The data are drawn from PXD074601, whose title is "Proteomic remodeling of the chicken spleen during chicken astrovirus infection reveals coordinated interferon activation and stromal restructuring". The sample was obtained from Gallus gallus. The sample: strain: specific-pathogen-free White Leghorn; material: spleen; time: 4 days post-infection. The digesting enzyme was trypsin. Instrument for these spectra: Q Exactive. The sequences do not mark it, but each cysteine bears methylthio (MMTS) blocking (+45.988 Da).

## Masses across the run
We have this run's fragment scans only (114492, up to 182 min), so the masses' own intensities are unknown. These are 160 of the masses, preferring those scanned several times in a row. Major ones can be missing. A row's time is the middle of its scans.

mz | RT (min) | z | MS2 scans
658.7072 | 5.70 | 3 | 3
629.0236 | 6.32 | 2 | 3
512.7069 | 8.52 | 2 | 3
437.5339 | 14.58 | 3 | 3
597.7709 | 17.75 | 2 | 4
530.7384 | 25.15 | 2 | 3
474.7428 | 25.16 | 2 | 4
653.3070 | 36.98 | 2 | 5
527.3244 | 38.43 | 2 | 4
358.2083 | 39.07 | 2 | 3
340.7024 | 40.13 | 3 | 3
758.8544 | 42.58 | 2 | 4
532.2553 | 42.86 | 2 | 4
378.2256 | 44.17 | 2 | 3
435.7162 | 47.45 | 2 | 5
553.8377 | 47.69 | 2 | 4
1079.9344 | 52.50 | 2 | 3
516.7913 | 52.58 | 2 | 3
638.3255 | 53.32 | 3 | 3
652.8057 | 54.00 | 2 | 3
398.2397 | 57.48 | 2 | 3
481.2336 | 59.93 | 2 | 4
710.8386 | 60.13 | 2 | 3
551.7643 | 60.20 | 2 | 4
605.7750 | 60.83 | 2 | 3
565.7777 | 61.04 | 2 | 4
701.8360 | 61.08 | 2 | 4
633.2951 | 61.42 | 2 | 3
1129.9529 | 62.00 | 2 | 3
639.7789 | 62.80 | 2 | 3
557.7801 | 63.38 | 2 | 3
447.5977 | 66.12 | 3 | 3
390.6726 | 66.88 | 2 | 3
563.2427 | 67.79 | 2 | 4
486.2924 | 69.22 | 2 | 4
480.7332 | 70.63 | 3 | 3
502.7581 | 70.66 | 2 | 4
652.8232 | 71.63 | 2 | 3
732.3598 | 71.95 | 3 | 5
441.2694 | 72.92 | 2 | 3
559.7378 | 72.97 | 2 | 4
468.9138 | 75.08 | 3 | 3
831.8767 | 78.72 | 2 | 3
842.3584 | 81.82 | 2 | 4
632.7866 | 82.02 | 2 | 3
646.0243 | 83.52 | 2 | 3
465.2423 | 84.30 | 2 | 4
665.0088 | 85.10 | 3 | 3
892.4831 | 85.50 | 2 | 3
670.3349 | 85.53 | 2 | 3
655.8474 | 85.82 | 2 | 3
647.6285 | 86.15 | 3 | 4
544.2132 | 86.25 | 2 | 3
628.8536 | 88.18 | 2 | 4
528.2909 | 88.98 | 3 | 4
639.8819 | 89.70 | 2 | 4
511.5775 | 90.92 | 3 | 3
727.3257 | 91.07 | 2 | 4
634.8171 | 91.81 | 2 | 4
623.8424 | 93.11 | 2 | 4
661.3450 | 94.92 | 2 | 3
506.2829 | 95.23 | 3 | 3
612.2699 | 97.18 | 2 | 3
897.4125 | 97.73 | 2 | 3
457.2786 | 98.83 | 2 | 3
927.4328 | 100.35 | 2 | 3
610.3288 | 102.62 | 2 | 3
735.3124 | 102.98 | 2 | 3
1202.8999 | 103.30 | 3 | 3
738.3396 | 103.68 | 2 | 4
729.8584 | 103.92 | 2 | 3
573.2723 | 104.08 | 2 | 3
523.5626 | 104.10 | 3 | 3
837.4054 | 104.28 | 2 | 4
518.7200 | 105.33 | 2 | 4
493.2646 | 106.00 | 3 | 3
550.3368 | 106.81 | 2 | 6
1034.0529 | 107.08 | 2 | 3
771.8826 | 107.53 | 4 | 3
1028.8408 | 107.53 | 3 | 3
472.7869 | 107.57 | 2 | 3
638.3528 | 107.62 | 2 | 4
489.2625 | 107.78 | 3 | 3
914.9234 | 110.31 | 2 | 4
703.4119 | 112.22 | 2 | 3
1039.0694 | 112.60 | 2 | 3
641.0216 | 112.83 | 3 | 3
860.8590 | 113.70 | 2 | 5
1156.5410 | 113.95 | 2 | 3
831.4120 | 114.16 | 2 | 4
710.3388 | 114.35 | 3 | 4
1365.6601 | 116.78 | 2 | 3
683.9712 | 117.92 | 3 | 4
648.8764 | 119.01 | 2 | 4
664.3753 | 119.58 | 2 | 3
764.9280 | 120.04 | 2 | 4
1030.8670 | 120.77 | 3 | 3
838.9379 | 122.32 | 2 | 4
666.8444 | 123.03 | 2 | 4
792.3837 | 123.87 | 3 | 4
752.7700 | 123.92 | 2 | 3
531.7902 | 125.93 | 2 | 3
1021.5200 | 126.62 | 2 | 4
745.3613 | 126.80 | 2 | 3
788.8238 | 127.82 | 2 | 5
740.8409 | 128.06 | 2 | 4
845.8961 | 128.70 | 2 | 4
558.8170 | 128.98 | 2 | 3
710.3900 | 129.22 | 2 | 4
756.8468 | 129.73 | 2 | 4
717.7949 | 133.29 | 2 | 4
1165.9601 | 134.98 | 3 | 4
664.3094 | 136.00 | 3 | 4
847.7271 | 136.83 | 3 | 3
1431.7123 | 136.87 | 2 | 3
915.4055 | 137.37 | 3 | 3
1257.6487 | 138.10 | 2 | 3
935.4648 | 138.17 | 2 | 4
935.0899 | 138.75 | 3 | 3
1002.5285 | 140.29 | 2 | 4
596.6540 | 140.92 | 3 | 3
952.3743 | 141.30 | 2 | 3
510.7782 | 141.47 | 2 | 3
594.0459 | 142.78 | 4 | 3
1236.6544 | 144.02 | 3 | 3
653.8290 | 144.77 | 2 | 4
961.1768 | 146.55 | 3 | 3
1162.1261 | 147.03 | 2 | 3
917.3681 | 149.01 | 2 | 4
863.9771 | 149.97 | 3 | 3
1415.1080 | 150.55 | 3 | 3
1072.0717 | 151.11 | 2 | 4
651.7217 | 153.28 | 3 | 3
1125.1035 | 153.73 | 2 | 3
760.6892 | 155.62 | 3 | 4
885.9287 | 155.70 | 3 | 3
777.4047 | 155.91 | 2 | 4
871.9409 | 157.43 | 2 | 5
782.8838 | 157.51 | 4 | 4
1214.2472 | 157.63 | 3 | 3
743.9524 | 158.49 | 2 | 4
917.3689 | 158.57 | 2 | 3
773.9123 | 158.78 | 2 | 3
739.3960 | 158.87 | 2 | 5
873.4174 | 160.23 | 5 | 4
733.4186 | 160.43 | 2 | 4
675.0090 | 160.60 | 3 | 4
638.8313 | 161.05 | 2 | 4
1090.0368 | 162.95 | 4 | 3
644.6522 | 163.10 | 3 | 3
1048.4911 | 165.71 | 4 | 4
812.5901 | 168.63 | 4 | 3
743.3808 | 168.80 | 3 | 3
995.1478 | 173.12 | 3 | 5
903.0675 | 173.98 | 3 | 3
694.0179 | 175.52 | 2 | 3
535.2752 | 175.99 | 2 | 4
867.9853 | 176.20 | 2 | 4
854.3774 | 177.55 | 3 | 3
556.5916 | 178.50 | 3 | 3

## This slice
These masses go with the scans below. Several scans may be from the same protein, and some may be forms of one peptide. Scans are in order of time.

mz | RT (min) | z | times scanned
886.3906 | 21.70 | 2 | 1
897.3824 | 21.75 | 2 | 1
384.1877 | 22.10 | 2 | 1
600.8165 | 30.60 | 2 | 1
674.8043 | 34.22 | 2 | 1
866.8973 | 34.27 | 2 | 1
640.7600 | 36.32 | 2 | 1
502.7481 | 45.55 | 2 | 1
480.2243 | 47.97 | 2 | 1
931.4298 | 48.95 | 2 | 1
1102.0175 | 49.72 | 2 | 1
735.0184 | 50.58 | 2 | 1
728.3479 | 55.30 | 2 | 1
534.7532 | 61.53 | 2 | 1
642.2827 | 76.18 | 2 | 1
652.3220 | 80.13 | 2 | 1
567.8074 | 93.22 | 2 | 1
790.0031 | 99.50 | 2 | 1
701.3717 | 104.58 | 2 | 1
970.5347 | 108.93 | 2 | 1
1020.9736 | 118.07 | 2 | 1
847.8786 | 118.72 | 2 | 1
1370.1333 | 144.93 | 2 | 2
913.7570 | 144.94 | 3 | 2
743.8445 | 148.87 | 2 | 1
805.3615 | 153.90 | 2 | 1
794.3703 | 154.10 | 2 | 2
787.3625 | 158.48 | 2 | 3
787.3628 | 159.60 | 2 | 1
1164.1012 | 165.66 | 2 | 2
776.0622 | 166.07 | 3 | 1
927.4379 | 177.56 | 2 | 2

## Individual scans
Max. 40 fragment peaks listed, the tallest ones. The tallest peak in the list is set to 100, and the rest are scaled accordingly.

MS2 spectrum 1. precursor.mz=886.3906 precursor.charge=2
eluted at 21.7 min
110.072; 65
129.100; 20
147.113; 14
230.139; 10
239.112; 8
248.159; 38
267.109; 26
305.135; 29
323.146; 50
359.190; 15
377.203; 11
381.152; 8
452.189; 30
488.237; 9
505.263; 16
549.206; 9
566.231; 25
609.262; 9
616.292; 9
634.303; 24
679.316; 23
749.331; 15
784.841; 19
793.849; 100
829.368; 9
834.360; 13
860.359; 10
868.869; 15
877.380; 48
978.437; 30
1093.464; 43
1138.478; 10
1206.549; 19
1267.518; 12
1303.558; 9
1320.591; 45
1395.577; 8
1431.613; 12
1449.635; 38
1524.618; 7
Peptide: NAHENIDTQDEQETK, probability 99%
Source protein: Matrin-3 (MATR3, A0A8V0XTL6)
Peak annotations: H immonium 110.072, y1 147.113, internal HE-CO 239.112, y2 248.159, internal HE 267.109, b3-H2O 305.135, b3 323.146, y3-H2O 359.190, y3 377.203, internal HEN 381.152, b4 452.189, y4-NH3 488.237, y4 505.263, b5-NH3 549.206, b5 566.231, y5-H2O 616.292, y5 634.303, b6 679.316, y6 749.331, y13-H2O++ 784.841, y13++ 793.849, y14++ 829.368, y7-NH3 860.359, y8 978.437, y9 1093.464, b10 1138.478, y10 1206.549, b11 1267.518, y11-NH3 1303.558, y11 1320.591, b12 1395.577, y12-H2O 1431.613, y12 1449.635, b13 1524.618

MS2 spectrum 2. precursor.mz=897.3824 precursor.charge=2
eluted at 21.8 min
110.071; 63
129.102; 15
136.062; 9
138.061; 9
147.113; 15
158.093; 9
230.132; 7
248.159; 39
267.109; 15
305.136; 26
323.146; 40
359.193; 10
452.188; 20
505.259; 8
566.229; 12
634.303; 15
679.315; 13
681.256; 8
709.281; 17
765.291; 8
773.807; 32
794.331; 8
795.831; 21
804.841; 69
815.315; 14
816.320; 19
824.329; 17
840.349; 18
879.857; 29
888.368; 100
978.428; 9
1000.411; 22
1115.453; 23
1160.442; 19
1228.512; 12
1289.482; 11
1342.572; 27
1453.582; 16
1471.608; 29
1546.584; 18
Against scan 1, this peptide measures about 21.98 Da heavier. Shared peaks include scan 1's b4, b5, b6, y1, y2, y4, y5 and y8. Moved by the same mass: scan 1's b10 to 1160.442, b11 to 1289.482, b13 to 1546.584, y9 to 1115.453, y10 to 1228.512.
Peptide: NAHENIDTQDEQETK with a sodium ion in place of a proton (+21.982 Da); the site is not settled, probability 90%
Source protein: Matrin-3 (MATR3, A0A8V0XTL6)
Peak annotations: H immonium 110.071, y1-H2O 129.102, y1 147.113, a2 158.093, y2 248.159, internal HE 267.109, b3-H2O 305.136, b3 323.146, y3-H2O 359.193, b4 452.188, y4 505.259, b5 566.229, y5 634.303, b6 679.315, b12++ 709.281, b13-NH3++ 765.291, b13++ 773.807, y13-H2O++ 795.831, y13++ 804.841, b14-H2O++ 815.315, b7 816.320, b14++ 824.329, y14++ 840.349, precursor-H2O++ 888.368, y8 978.428, y9 1115.453, b10 1160.442, y10 1228.512, b11 1289.482, y11 1342.572, y12-H2O 1453.582, y12 1471.608, b13 1546.584

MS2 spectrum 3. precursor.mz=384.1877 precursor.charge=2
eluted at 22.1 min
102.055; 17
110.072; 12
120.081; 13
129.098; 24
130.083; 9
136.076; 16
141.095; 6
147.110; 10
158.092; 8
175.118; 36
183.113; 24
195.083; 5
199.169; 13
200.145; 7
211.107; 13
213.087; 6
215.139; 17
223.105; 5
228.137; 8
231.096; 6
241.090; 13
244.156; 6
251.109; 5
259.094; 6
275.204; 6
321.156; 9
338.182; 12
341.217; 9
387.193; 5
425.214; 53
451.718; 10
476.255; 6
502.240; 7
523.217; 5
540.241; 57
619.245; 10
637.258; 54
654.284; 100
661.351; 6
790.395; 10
Peptide: no reliable match

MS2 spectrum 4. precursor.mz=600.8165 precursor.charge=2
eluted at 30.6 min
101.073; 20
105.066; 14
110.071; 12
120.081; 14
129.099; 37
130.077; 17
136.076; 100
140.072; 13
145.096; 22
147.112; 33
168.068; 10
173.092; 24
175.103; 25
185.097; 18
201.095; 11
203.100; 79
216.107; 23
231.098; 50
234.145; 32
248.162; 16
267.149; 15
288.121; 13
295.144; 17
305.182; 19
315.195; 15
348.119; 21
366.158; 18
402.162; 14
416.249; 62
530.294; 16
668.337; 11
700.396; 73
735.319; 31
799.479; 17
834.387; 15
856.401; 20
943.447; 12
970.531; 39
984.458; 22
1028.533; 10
Peptide: TEGNVVANPATK, probability 99%
Source protein: Matrin-3 (MATR3, A0A8V0XTL6)
Peak annotations: internal AT-CO 145.096, y1 147.112, internal AT 173.092, a2 203.100, b2 231.098, y2 248.162, b3 288.121, b4 402.162, y4 416.249, y5 530.294, y7 700.396, y8 799.479, y10 970.531

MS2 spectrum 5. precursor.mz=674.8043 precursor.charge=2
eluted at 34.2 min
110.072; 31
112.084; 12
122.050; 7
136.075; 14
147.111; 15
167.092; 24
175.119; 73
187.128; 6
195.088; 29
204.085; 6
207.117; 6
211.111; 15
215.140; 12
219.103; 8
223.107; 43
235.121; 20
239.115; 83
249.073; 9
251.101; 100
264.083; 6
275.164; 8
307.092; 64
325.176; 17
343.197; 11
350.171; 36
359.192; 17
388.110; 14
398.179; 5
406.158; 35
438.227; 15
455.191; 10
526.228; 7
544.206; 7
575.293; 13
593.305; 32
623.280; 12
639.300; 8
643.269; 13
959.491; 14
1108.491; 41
Peptide: THCSSLPHYQK selected as M+2, probability 99%
Source protein: Matrin-3 (MATR3, A0A8V0XTL6)
Peak annotations: H immonium 110.072, Y immonium 136.075, y1 147.111, b2 239.115, b3 388.110, internal PHY 398.179, y3 438.227, b8++ 455.191, y4 575.293, y10++ 623.280, y8 959.491, y9 1108.491

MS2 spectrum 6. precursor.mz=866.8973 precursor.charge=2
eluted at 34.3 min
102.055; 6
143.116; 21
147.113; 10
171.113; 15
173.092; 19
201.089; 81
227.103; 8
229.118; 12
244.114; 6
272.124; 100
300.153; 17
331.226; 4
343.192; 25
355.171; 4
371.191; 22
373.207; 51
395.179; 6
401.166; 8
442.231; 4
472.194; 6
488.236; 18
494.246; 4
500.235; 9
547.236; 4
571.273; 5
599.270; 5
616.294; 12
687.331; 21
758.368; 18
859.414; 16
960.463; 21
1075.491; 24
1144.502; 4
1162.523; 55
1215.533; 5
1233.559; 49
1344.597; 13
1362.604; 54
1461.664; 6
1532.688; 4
Peptide: AEAVEASDTTAAQDPEK, probability 99%
Source protein: Matrin-3 (MATR3, A0A8V0XTL6)
Peak annotations: E immonium 102.055, internal AV-CO 143.116, y1 147.113, internal AV 171.113, a2 173.092, b2 201.089, internal PE 227.103, internal VE 229.118, b3 272.124, internal EAV 300.153, b4 371.191, y3 373.207, y4 488.236, b5 500.235, b6 571.273, y5-NH3 599.270, y5 616.294, y6 687.331, y7 758.368, y8 859.414, y9 960.463, y10 1075.491, y11-H2O 1144.502, y11 1162.523, y12 1233.559, y13-H2O 1344.597, y13 1362.604, y14 1461.664

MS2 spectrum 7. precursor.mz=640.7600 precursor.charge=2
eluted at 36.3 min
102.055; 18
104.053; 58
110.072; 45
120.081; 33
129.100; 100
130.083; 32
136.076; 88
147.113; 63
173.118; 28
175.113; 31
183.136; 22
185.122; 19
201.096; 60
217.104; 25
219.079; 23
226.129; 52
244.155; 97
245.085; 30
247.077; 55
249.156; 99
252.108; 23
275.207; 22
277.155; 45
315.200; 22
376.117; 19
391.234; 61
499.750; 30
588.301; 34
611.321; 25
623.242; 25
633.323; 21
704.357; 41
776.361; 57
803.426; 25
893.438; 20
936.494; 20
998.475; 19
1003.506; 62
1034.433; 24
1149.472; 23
Peptide: MDEEGMGSEAPK, probability 99%
Source protein: Long-chain-fatty-acid--CoA ligase ACSBG2 (ACSBG2, Q5ZKR7)
Peak annotations: E immonium 102.055, M immonium 104.053, y1 147.113, a2 219.079, b2 247.077, y3 315.200, b3 376.117, y6 588.301, y8 776.361, y10 1034.433, y11 1149.472

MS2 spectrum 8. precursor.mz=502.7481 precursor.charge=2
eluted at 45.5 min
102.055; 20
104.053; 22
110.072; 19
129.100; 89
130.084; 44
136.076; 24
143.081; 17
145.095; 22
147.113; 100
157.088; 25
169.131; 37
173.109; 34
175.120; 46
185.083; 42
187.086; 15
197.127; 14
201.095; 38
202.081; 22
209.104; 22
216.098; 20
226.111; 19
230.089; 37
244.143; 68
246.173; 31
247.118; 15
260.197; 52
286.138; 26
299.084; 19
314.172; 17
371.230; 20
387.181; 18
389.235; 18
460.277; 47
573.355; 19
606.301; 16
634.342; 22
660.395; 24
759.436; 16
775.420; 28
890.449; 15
Peptide: NDDSLAEIK, probability 99%
Source protein: Matrin-3 (MATR3, A0A8V0XTL6)
Peak annotations: E immonium 102.055, y1 147.113, a2 202.081, y2 260.197, internal LAE 314.172, y3-H2O 371.230, y3 389.235, y4 460.277, y5 573.355, y6 660.395, y7 775.420, y8 890.449

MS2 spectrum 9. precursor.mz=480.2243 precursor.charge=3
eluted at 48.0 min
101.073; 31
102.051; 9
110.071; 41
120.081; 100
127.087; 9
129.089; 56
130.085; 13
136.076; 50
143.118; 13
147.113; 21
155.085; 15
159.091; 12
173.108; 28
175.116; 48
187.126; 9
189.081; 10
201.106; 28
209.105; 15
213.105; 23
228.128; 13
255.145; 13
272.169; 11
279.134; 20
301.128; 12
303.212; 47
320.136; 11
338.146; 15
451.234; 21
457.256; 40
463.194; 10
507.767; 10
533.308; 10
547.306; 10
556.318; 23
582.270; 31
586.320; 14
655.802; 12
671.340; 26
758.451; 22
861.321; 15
Peptide: GAFCEVRPDDKR, probability 90%
Source protein: Protein O-GlcNAcase (MGEA5, F1NU68)
Peak annotations: a2 101.073, F immonium 120.081, y1 175.116, y3-NH3++ 201.106, y2 303.212, y8++ 507.767, y9++ 582.270, y10++ 655.802

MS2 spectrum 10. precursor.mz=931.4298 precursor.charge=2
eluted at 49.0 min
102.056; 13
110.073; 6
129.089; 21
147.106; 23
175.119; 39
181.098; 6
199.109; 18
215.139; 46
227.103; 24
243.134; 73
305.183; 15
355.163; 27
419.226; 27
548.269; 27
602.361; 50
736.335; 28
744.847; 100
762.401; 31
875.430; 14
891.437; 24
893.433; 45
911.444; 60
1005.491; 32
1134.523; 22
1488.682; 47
Peptide: IEEPEQENETLENGTK selected as M+2, probability 99%
Source protein: Matrin-3 (MATR3, A0A8V0XTL6)
Peak annotations: E immonium 102.056, internal EP-CO 199.109, a2 215.139, internal EP 227.103, b2 243.134, y3 305.183, internal PEQ 355.163, y4 419.226, y5 548.269, y13-NH3++ 736.335, y13++ 744.847, y7 762.401, y8 891.437, y9 1005.491, y10 1134.523, y13 1488.682

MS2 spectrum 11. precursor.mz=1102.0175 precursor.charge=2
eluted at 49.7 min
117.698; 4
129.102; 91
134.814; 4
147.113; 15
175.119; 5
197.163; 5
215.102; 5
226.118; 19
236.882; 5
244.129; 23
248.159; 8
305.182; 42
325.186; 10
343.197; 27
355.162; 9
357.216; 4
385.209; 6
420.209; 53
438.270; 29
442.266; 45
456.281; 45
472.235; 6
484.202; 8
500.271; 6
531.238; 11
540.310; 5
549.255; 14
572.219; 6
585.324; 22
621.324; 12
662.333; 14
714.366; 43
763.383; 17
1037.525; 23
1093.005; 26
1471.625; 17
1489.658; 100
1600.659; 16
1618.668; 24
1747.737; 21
Peptide: VDKIEEPEQENETLEN(+0.98)GTK, probability 99%
Source protein: Matrin-3 (MATR3, A0A8V0XTL6)
Peak annotations: y1-H2O 129.102, y1 147.113, b2 215.102, internal DK 244.129, y2 248.159, y3 305.182, b3-H2O 325.186, b3 343.197, internal PEQ 355.162, internal DKI 357.216, y4 420.209, b4-H2O 438.270, b4 456.281, internal EPEQ 484.202, internal KIEE 500.271, y5-H2O 531.238, y5 549.255, b5 585.324, y6 662.333, b6 714.366, y7 763.383, precursor-H2O++ 1093.005, y13 1489.658, y15 1747.737

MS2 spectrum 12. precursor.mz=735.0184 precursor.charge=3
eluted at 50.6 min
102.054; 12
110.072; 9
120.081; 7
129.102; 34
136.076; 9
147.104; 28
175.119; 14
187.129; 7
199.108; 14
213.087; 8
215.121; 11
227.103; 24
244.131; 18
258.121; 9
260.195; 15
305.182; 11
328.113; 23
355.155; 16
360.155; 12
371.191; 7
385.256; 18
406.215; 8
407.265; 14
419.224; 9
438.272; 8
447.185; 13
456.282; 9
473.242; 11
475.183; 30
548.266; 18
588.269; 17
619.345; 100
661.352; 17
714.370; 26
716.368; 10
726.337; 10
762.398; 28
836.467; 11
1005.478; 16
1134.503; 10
Peptide: VDKIEEPEQENETLENGTK selected as M+1, probability 98%
Source protein: Matrin-3 (MATR3, A0A8V0XTL6)
Peak annotations: E immonium 102.054, y1-H2O 129.102, y3 305.182, b7++ 406.215, y4 419.224, b4-H2O 438.272, b4 456.282, y5 548.266, y6 661.352, b6 714.370, y7 762.398, y9 1005.478

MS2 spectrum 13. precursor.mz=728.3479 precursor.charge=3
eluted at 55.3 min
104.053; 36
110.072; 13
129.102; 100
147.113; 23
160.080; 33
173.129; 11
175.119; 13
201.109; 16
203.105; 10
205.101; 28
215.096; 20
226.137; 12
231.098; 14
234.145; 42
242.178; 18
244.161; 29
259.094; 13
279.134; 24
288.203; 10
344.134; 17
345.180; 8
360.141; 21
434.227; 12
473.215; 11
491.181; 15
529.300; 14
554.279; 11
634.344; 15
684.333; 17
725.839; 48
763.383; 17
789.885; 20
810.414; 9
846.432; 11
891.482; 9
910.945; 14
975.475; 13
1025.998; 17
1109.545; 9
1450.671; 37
Peptide: MTEELKPMDTDKESIAESK selected as M+1, probability 99%
Source protein: Protein O-GlcNAcase (MGEA5, F1NU68)
Peak annotations: M immonium 104.053, y1-H2O 129.102, y1 147.113, a2 205.101, internal TE 231.098, y2 234.145, internal EE 259.094, b3-H2O 344.134, y3-H2O 345.180, internal TEE 360.141, y4 434.227, b4 491.181, y5-H2O 529.300, y10++ 554.279, y6 634.344, y18+++ 684.333, y13++ 725.839, y7 763.383, y14++ 789.885, y15++ 846.432, y8 891.482, y16++ 910.945, y17++ 975.475, y18++ 1025.998, y13 1450.671

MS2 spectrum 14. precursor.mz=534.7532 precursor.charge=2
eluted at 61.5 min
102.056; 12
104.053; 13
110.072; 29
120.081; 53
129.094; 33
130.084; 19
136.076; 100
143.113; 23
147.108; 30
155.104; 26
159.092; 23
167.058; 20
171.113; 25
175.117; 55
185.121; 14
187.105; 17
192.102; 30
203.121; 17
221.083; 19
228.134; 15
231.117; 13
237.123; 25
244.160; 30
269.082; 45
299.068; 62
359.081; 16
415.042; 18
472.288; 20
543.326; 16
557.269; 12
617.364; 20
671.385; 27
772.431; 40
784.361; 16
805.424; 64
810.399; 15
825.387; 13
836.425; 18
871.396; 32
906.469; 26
Peptide: CFTGAAPISR, probability 99%
Source protein: Long-chain-fatty-acid--CoA ligase ACSBG2 (ACSBG2, Q5ZKR7)
Peak annotations: F immonium 120.081, y1 175.117, y4 472.288, y5 543.326, y7 671.385, y8 772.431

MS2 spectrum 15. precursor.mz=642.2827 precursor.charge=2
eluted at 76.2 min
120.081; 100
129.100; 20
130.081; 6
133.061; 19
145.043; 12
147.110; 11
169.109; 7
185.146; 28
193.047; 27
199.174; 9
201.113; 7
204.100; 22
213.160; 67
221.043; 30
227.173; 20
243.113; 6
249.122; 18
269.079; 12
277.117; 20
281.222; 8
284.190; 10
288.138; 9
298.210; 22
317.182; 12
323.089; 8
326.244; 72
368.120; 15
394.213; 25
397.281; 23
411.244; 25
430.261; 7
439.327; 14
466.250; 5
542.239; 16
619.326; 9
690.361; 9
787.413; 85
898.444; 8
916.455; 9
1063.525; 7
Peptide: ACFEPANQMVK, probability 99%
Source protein: Tubulin alpha-1A chain (TUBA1A, P02552)
Peak annotations: F immonium 120.081, y1 147.110, a2 193.047, b2 221.043, y7++ 394.213, internal PANQM 542.239, y5 619.326, y6 690.361, y7 787.413, y8-H2O 898.444, y8 916.455, y9 1063.525

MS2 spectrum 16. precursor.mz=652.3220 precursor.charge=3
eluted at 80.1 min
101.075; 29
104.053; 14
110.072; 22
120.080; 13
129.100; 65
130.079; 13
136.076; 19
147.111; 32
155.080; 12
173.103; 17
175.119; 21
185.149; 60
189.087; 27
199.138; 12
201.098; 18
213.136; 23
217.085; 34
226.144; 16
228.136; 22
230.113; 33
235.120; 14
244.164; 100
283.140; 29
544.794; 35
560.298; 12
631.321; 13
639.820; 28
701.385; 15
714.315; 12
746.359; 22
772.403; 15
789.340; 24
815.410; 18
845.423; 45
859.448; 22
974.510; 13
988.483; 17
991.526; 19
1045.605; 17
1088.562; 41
Peptide: no confident match

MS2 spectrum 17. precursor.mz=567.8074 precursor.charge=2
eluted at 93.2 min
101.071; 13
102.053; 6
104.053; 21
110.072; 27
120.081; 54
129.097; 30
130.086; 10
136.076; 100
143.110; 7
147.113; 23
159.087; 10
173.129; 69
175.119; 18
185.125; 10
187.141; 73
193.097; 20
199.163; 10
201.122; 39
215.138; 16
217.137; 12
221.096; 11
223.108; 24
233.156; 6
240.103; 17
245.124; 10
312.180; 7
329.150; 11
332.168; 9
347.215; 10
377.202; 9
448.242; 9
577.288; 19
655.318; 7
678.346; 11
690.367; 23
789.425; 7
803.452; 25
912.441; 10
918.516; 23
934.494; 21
Peptide: SLMLLEATEK, probability 99%
Source protein: Long-chain-fatty-acid--CoA ligase ACSBG2 (ACSBG2, Q5ZKR7)
Peak annotations: M immonium 104.053, y1-NH3 130.086, y1 147.113, a2 173.129, b2 201.122, b3 332.168, y3 377.202, y4 448.242, y5 577.288, y6 690.367, y7 803.452, y8 934.494

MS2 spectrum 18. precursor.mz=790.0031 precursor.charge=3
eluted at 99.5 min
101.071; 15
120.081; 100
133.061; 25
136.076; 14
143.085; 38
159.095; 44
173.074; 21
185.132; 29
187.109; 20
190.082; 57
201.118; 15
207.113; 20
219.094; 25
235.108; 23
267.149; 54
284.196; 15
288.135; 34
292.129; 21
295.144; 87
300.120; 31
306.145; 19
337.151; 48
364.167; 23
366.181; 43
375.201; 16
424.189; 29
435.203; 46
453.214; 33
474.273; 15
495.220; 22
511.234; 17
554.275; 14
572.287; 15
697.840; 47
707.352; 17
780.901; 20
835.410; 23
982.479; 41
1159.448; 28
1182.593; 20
Peptide: SMEGFVTLDEVGDEEDSDHQK selected as M+1, probability 55%
Source protein: Matrin-3 (MATR3, A0A8V0XTL6), if the peptide is right
Peak annotations: Q immonium 101.071, F immonium 120.081, y10 1159.448

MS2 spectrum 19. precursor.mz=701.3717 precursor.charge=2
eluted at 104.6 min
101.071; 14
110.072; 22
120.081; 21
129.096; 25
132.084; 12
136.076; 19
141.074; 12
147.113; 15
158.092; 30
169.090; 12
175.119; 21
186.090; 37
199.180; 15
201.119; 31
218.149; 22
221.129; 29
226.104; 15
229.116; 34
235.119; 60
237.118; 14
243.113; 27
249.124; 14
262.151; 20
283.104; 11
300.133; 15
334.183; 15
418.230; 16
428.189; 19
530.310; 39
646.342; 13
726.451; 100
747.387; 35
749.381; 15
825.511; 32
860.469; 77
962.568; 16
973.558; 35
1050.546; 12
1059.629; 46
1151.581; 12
Peptide: NANQILTDIAEAK selected as M+1, probability 99%
Source protein: Protein O-GlcNAcase (MGEA5, F1NU68)
Peak annotations: Q immonium 101.071, y1 147.113, a2 158.092, b2 186.090, y2-NH3 201.119, y2 218.149, b3-NH3 283.104, b3 300.133, y4 418.230, b4 428.189, y6 646.342, y7 747.387, y8 860.469, y9 973.558

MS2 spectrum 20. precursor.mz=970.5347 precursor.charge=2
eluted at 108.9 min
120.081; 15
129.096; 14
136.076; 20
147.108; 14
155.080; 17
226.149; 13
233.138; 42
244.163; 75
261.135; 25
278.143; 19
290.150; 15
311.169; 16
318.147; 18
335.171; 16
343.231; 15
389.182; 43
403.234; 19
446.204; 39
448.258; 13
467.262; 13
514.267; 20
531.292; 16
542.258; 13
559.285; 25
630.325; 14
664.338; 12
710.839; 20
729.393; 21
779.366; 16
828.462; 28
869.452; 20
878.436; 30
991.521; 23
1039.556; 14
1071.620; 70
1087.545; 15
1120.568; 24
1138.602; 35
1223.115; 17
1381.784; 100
Peptide: IGPYQPNVPVGVNYVVPK, probability 60%
Source protein: Matrin-3 (MATR3, A0A8V0XTL6), if the peptide is right
Peak annotations: Y immonium 136.076, y2 244.163, internal PNV 311.169, internal GPY 318.147, y3 343.231, internal PYQ 389.182, internal GPYQ 446.204, internal PVGVN 467.262, a5 531.292, b5-NH3 542.258, b5 559.285, internal PVGVNY 630.325, b8 869.452, y10 1071.620, y13 1381.784

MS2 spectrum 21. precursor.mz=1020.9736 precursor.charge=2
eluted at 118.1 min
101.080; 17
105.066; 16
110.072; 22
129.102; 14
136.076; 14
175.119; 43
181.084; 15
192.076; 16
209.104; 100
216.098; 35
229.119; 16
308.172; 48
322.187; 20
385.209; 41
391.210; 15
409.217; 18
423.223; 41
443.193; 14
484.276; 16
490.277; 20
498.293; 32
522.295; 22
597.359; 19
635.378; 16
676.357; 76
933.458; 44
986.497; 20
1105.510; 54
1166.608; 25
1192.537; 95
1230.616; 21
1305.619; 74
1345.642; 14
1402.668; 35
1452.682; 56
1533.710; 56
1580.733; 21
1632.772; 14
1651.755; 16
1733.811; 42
Peptide: SQSSAQFLSGDQEPWAFR, probability 99%
Source protein: Protein O-GlcNAcase (MGEA5, F1NU68)
Peak annotations: y1 175.119, b2 216.098, y2 322.187, b5-H2O 443.193, y5 676.357, y7 933.458, y9 1105.510, y10 1192.537, y11 1305.619, y12 1452.682, y13 1580.733

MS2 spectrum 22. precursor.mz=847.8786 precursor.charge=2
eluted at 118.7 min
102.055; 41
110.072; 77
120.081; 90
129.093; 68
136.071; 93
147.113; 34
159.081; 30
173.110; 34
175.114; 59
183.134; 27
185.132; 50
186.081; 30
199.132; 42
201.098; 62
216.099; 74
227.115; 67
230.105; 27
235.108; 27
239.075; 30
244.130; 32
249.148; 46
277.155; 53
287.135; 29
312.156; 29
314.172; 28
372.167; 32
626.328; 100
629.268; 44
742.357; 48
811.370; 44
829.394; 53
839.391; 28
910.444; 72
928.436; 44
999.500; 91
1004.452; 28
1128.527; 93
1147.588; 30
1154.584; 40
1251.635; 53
Peptide: AYHEQLSVAEITNAC, probability 99%
Source protein: Tubulin alpha-1A chain (TUBA1A, P02552)
Peak annotations: E immonium 102.055, H immonium 110.072, b2 235.108, internal TNA 287.135, internal AEI 314.172, b3 372.167, b5 629.268, b6 742.357, b7-H2O 811.370, b7 829.394, b8-H2O 910.444, b8 928.436, b9 999.500, b10 1128.527

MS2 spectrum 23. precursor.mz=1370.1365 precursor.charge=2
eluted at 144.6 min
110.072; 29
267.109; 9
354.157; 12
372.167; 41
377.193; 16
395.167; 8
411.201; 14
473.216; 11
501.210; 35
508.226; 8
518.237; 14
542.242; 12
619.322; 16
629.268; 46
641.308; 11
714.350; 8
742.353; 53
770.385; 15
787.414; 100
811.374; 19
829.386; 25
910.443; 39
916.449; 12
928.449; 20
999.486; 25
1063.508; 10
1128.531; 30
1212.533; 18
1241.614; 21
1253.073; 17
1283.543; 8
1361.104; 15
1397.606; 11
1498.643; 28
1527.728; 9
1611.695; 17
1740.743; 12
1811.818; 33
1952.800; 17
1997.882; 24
Relative to scan 22, the neutral mass is about 1044.52 Da heavier. The peaks in common include scan 22's b3, b5, b6, b7, b8, b9 and b10.
Peptide: AYHEQLSVAEITNACFEPANQMVK, probability 99%
Source protein: Tubulin alpha-1A chain (TUBA1A, P02552)
Peak annotations: H immonium 110.072, internal HE 267.109, b3-H2O 354.157, b3 372.167, internal HEQ 395.167, internal PANQ 411.201, a4 473.216, b4 501.210, internal PANQM 542.242, y5 619.322, b5 629.268, internal PANQMV 641.308, b6 742.353, y7-NH3 770.385, y7 787.414, b7-H2O 811.374, b7 829.386, b8-H2O 910.443, y8 916.449, b8 928.449, b9 999.486, y9 1063.508, b10 1128.531, y10 1212.533, b11 1241.614, y22++ 1253.073, y11 1283.543, precursor-H2O++ 1361.104, y12 1397.606, y13 1498.643, b14 1527.728, y15 1740.743, y16 1811.818, y18 1997.882

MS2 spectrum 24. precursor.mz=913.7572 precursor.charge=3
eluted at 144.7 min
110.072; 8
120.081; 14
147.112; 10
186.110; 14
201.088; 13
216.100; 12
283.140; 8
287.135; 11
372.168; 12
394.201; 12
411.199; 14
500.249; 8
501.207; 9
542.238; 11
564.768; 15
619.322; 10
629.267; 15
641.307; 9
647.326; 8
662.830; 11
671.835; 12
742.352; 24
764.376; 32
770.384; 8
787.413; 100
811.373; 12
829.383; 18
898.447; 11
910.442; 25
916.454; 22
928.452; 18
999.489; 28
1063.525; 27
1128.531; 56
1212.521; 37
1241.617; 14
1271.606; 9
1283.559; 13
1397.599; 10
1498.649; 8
Same neutral mass as scan 23, in a different charge state and at about the same time. The peaks in common include that scan's y5, y7, y8, y9, y10, y11, y12 and y13.
Peptide: AYHEQLSVAEITNACFEPANQMVK, probability 99%
Source protein: Tubulin alpha-1A chain (TUBA1A, P02552)
Peak annotations: H immonium 110.072, F immonium 120.081, y1 147.112, internal AE 201.088, internal PAN 283.140, internal TNA 287.135, b3 372.168, internal PANQ 411.199, b9++ 500.249, b4 501.207, internal PANQM 542.238, b10++ 564.768, y5 619.322, b5 629.267, internal PANQMV 641.307, b12-H2O++ 662.830, b12++ 671.835, b6 742.352, b14++ 764.376, y7-NH3 770.384, y7 787.413, b7-H2O 811.373, b7 829.383, y8-H2O 898.447, b8-H2O 910.442, y8 916.454, b8 928.452, b9 999.489, y9 1063.525, b10 1128.531, y10 1212.521, b11 1241.617, y11 1283.559, y12 1397.599, y13 1498.649

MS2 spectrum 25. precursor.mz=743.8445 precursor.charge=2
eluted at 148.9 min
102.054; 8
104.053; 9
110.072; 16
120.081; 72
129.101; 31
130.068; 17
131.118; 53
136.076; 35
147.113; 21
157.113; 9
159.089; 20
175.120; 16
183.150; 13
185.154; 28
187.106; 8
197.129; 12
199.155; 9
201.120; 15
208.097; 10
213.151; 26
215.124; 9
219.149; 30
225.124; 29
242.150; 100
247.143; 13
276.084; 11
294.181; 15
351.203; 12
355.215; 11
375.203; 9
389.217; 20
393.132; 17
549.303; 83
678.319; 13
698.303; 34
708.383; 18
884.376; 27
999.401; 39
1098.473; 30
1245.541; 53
Peptide: IQFVDWCPTGFK, probability 65%; alternatively LQFVDWCPTGFK, probability 30%
Source protein: Tubulin alpha-1A chain (TUBA1A, P02552) (or a close relative)
Peak annotations, assuming the first: F immonium 120.081, y1-H2O 129.101, y1 147.113, W immonium 159.089, internal FV-CO 219.149, b2-NH3 225.124, b2 242.150, internal FV 247.143, y2 294.181, y3 351.203, internal QFV 375.203, b3 389.217, y5 549.303, y6 698.303, y7 884.376, y8 999.401, y9 1098.473, y10 1245.541

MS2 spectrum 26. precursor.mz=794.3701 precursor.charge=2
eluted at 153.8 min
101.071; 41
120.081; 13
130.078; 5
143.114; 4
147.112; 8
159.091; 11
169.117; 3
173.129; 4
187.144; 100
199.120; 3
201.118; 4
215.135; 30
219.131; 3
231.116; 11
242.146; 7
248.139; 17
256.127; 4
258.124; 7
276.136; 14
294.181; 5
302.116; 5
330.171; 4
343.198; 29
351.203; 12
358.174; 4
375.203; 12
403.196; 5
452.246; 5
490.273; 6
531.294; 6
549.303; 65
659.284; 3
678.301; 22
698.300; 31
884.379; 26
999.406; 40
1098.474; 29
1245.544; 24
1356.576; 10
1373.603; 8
Peptide: TIQFVDWCPTGFK, probability 99%
Source protein: Tubulin alpha-1A chain (TUBA1A, P02552) (or a close relative)
Peak annotations: Q immonium 101.071, F immonium 120.081, y1 147.112, W immonium 159.091, a2 187.144, internal QF-CO 248.139, internal PTG 256.127, internal QF 276.136, y2 294.181, b3 343.198, y3 351.203, internal QFV 375.203, internal PTGF 403.196, y4 452.246, y5-H2O 531.294, y5 549.303, y11-H2O++ 678.301, y6 698.300, y7 884.379, y8 999.406, y9 1098.474, y10 1245.544, y11-NH3 1356.576, y11 1373.603

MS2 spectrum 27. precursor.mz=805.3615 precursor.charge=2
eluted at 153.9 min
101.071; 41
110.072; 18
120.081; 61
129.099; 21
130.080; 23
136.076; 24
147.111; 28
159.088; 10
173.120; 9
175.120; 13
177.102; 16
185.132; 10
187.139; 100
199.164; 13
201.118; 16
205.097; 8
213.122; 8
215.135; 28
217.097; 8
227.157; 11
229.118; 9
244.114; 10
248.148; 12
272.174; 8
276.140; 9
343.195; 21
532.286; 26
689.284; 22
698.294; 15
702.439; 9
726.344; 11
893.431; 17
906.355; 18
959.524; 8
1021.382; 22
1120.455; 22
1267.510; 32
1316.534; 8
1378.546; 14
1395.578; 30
Relative to scan 26, this peptide measures about 21.98 Da heavier. Shared peaks include scan 26's b3, y1 and y6. Shifted by that mass: that scan's y8 to 1021.382, y9 to 1120.455, y10 to 1267.510, y11 to 1395.578.
Peptide: TIQFVDWCPTGFK with a sodium ion in place of a proton (+21.982 Da) (unlocalised), probability 90%
Source protein: Tubulin alpha-1A chain (TUBA1A, P02552) (or a close relative)
Peak annotations: Q immonium 101.071, F immonium 120.081, y1 147.111, W immonium 159.088, b2 215.135, b3 343.195, y11-H2O++ 689.284, y6 698.294, b6 726.344, y8 1021.382, y9 1120.455, y10 1267.510, b11 1316.534, y11-NH3 1378.546, y11 1395.578

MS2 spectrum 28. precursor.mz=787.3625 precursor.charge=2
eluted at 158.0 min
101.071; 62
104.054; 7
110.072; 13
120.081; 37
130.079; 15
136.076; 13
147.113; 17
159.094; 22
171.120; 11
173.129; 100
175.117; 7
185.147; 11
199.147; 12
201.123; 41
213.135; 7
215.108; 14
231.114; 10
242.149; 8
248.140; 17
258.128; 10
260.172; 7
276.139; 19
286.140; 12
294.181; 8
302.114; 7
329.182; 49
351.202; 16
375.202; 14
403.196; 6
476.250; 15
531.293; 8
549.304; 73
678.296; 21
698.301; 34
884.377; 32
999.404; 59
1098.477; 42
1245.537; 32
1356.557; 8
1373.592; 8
Peptide: SIQFVDWCPTGFK, probability 65%; alternatively SLQFVDWCPTGFK, probability 35%
Source protein: a variant or close relative of Tubulin alpha-1A chain (TUBA1A, P02552)
Peak annotations, assuming the first: Q immonium 101.071, F immonium 120.081, y1 147.113, W immonium 159.094, a2 173.129, b2 201.123, internal IQ 242.149, y2 294.181, internal DW 302.114, b3 329.182, y3 351.202, internal QFV 375.202, internal PTGF 403.196, b4 476.250, y5-H2O 531.293, y5 549.304, y11-H2O++ 678.296, y6 698.301, y7 884.377, y8 999.404, y9 1098.477, y10 1245.537, y11 1373.592

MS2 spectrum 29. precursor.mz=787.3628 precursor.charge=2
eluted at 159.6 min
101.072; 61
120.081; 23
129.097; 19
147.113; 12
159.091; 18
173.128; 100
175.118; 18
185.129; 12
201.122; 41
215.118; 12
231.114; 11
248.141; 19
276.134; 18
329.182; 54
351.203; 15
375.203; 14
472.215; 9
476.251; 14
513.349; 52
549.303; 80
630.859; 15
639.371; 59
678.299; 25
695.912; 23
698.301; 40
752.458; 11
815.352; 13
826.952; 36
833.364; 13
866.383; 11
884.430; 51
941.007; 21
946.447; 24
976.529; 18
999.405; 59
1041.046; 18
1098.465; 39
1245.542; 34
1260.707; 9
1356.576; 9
Peptide: SIQFVDWCPTGFK, probability 65%; alternatively SLQFVDWCPTGFK, probability 35%
Source protein: a variant or close relative of Tubulin alpha-1A chain (TUBA1A, P02552)
Peak annotations, assuming the first: Q immonium 101.072, F immonium 120.081, y1 147.113, W immonium 159.091, a2 173.128, b2 201.122, internal QF-CO 248.141, internal QF 276.134, b3 329.182, y3 351.203, internal QFV 375.203, b4 476.251, y5 549.303, y11-H2O++ 678.299, y6 698.301, y8 999.405, y9 1098.465, y10 1245.542, y11-NH3 1356.576

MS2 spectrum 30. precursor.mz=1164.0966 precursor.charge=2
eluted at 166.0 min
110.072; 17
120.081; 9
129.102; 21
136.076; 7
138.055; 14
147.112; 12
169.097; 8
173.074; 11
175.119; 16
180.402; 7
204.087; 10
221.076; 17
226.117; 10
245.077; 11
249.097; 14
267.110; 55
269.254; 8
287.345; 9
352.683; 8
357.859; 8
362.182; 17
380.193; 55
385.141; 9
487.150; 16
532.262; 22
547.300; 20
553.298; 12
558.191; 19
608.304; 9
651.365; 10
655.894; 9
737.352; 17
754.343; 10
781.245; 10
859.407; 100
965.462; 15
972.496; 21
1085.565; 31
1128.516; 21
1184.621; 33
Peptide: EHLIDELDYILLPTEGWNR selected as M+1, probability 99%
Source protein: Ubiquitin carboxyl-terminal hydrolase 15 (USP15, A0A8V0YAP8)
Peak annotations: H immonium 110.072, Y immonium 136.076, y1 175.119, internal DE 245.077, b2-H2O 249.097, b2 267.110, b3-H2O 362.182, b3 380.193, y4 532.262, b5 608.304, b6 737.352, y7 859.407, b8 965.462, y8 972.496, y9 1085.565, b9 1128.516

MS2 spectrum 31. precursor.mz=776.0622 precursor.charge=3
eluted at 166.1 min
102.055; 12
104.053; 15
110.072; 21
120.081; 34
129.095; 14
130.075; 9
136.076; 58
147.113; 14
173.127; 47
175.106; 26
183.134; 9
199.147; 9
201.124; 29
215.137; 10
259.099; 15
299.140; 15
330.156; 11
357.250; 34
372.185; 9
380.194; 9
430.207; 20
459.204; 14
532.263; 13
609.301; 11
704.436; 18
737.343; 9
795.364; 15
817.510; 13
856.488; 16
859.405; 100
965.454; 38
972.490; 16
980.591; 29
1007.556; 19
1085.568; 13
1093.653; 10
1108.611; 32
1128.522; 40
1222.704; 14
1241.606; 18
Peptide: EHLIDELDYILLPTEGWNR, probability 90%
Source protein: Ubiquitin carboxyl-terminal hydrolase 15 (USP15, A0A8V0YAP8)
Peak annotations: a1 102.055, H immonium 110.072, Y immonium 136.076, b3 380.194, y7++ 430.207, y4 532.263, b6 737.343, y7 859.405, b8 965.454, y8 972.490, y9 1085.568, b9 1128.522, b10 1241.606

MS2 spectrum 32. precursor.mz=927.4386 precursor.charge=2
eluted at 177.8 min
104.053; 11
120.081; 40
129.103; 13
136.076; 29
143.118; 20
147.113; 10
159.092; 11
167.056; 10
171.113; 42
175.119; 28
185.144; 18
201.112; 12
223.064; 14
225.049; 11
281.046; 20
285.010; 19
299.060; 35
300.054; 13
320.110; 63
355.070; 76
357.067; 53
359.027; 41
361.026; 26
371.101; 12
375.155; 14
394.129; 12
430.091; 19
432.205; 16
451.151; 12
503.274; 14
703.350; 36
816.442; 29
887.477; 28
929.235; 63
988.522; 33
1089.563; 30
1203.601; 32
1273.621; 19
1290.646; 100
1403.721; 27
Peptide: AVCMLSNTTAIAEAWAR, probability 99%
Source protein: Tubulin alpha-1A chain (TUBA1A, P02552) (or a close relative)
Peak annotations: M immonium 104.053, a2 143.118, W immonium 159.092, b2 171.113, y1 175.119, internal CM 281.046, b3 320.110, internal CML 394.129, b4 451.151, y4 503.274, y6 703.350, y7 816.442, y8 887.477, y9 988.522, y10 1089.563, y11 1203.601, y12-NH3 1273.621, y12 1290.646, y13 1403.721

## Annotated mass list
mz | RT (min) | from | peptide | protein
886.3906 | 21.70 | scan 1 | NAHENIDTQDEQETK | MATR3
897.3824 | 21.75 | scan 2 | NAHENIDTQDEQETK with a sodium ion in place of a proton (+21.982 Da) (unlocalised) | MATR3
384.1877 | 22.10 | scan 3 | no label | -
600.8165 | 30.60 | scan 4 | TEGNVVANPATK | MATR3
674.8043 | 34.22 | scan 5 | THCSSLPHYQK selected as M+2 | MATR3
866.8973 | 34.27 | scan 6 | AEAVEASDTTAAQDPEK | MATR3
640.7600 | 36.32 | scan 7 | MDEEGMGSEAPK | ACSBG2
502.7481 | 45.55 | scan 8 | NDDSLAEIK | MATR3
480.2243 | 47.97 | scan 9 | GAFCEVRPDDKR | MGEA5
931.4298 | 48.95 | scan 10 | IEEPEQENETLENGTK selected as M+2 | MATR3
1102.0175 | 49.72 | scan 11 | VDKIEEPEQENETLEN(+0.98)GTK | MATR3
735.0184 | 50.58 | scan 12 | VDKIEEPEQENETLENGTK selected as M+1 | MATR3
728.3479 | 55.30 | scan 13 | MTEELKPMDTDKESIAESK selected as M+1 | MGEA5
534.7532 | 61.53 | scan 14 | CFTGAAPISR | ACSBG2
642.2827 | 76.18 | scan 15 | ACFEPANQMVK | TUBA1A
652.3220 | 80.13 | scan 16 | no label | -
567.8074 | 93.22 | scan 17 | SLMLLEATEK | ACSBG2
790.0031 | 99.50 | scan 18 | SMEGFVTLDEVGDEEDSDHQK selected as M+1 (uncertain) | MATR3, if the peptide is right
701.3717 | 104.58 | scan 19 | NANQILTDIAEAK selected as M+1 | MGEA5
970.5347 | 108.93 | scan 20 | IGPYQPNVPVGVNYVVPK (uncertain) | MATR3, if the peptide is right
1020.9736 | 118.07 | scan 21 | SQSSAQFLSGDQEPWAFR | MGEA5
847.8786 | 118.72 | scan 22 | AYHEQLSVAEITNAC | TUBA1A
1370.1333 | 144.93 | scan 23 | AYHEQLSVAEITNACFEPANQMVK | TUBA1A
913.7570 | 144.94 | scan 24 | AYHEQLSVAEITNACFEPANQMVK | TUBA1A
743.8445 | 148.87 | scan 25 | IQFVDWCPTGFK (I or L uncertain) | TUBA1A (or a close relative)
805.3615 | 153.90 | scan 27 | TIQFVDWCPTGFK, carrying a sodium ion in place of a proton (+21.982 Da) at an undetermined site | TUBA1A (or a close relative)
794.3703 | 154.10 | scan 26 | TIQFVDWCPTGFK | TUBA1A (or a close relative)
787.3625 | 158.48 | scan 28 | SIQFVDWCPTGFK (I or L uncertain) | a variant or close relative of TUBA1A
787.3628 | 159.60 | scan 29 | SIQFVDWCPTGFK (I or L uncertain) | a variant or close relative of TUBA1A
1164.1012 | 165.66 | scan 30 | EHLIDELDYILLPTEGWNR selected as M+1 | USP15
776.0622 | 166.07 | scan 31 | EHLIDELDYILLPTEGWNR | USP15
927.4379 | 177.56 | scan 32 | AVCMLSNTTAIAEAWAR | TUBA1A (or a close relative)

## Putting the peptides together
- Scans 1, 2, 4, 5, 6, 8, 10, 11 and 12: 7 peptides of Matrin-3 (MATR3, A0A8V0XTL6). These scans cover residues 698-709, 757-784, 791-822 and 874-884 of its 902 residues. Scans 18 and 20 may belong here too.
- Scans 7, 14 and 17: 3 peptides of Long-chain-fatty-acid--CoA ligase ACSBG2 (ACSBG2, Q5ZKR7). These scans cover residues 90-101, 308-317 and 448-457 of its 763 residues.
- Scans 9, 13, 19 and 21: 4 peptides of Protein O-GlcNAcase (MGEA5, F1NU68). These scans cover residues 474-505, 660-677 and 870-881 of its 911 residues.
- Scans 15, 22, 23, 24, 25, 26, 27, 28, 29 and 32: 7 peptides of Tubulin alpha-1A chain (TUBA1A, P02552) or of its close relatives.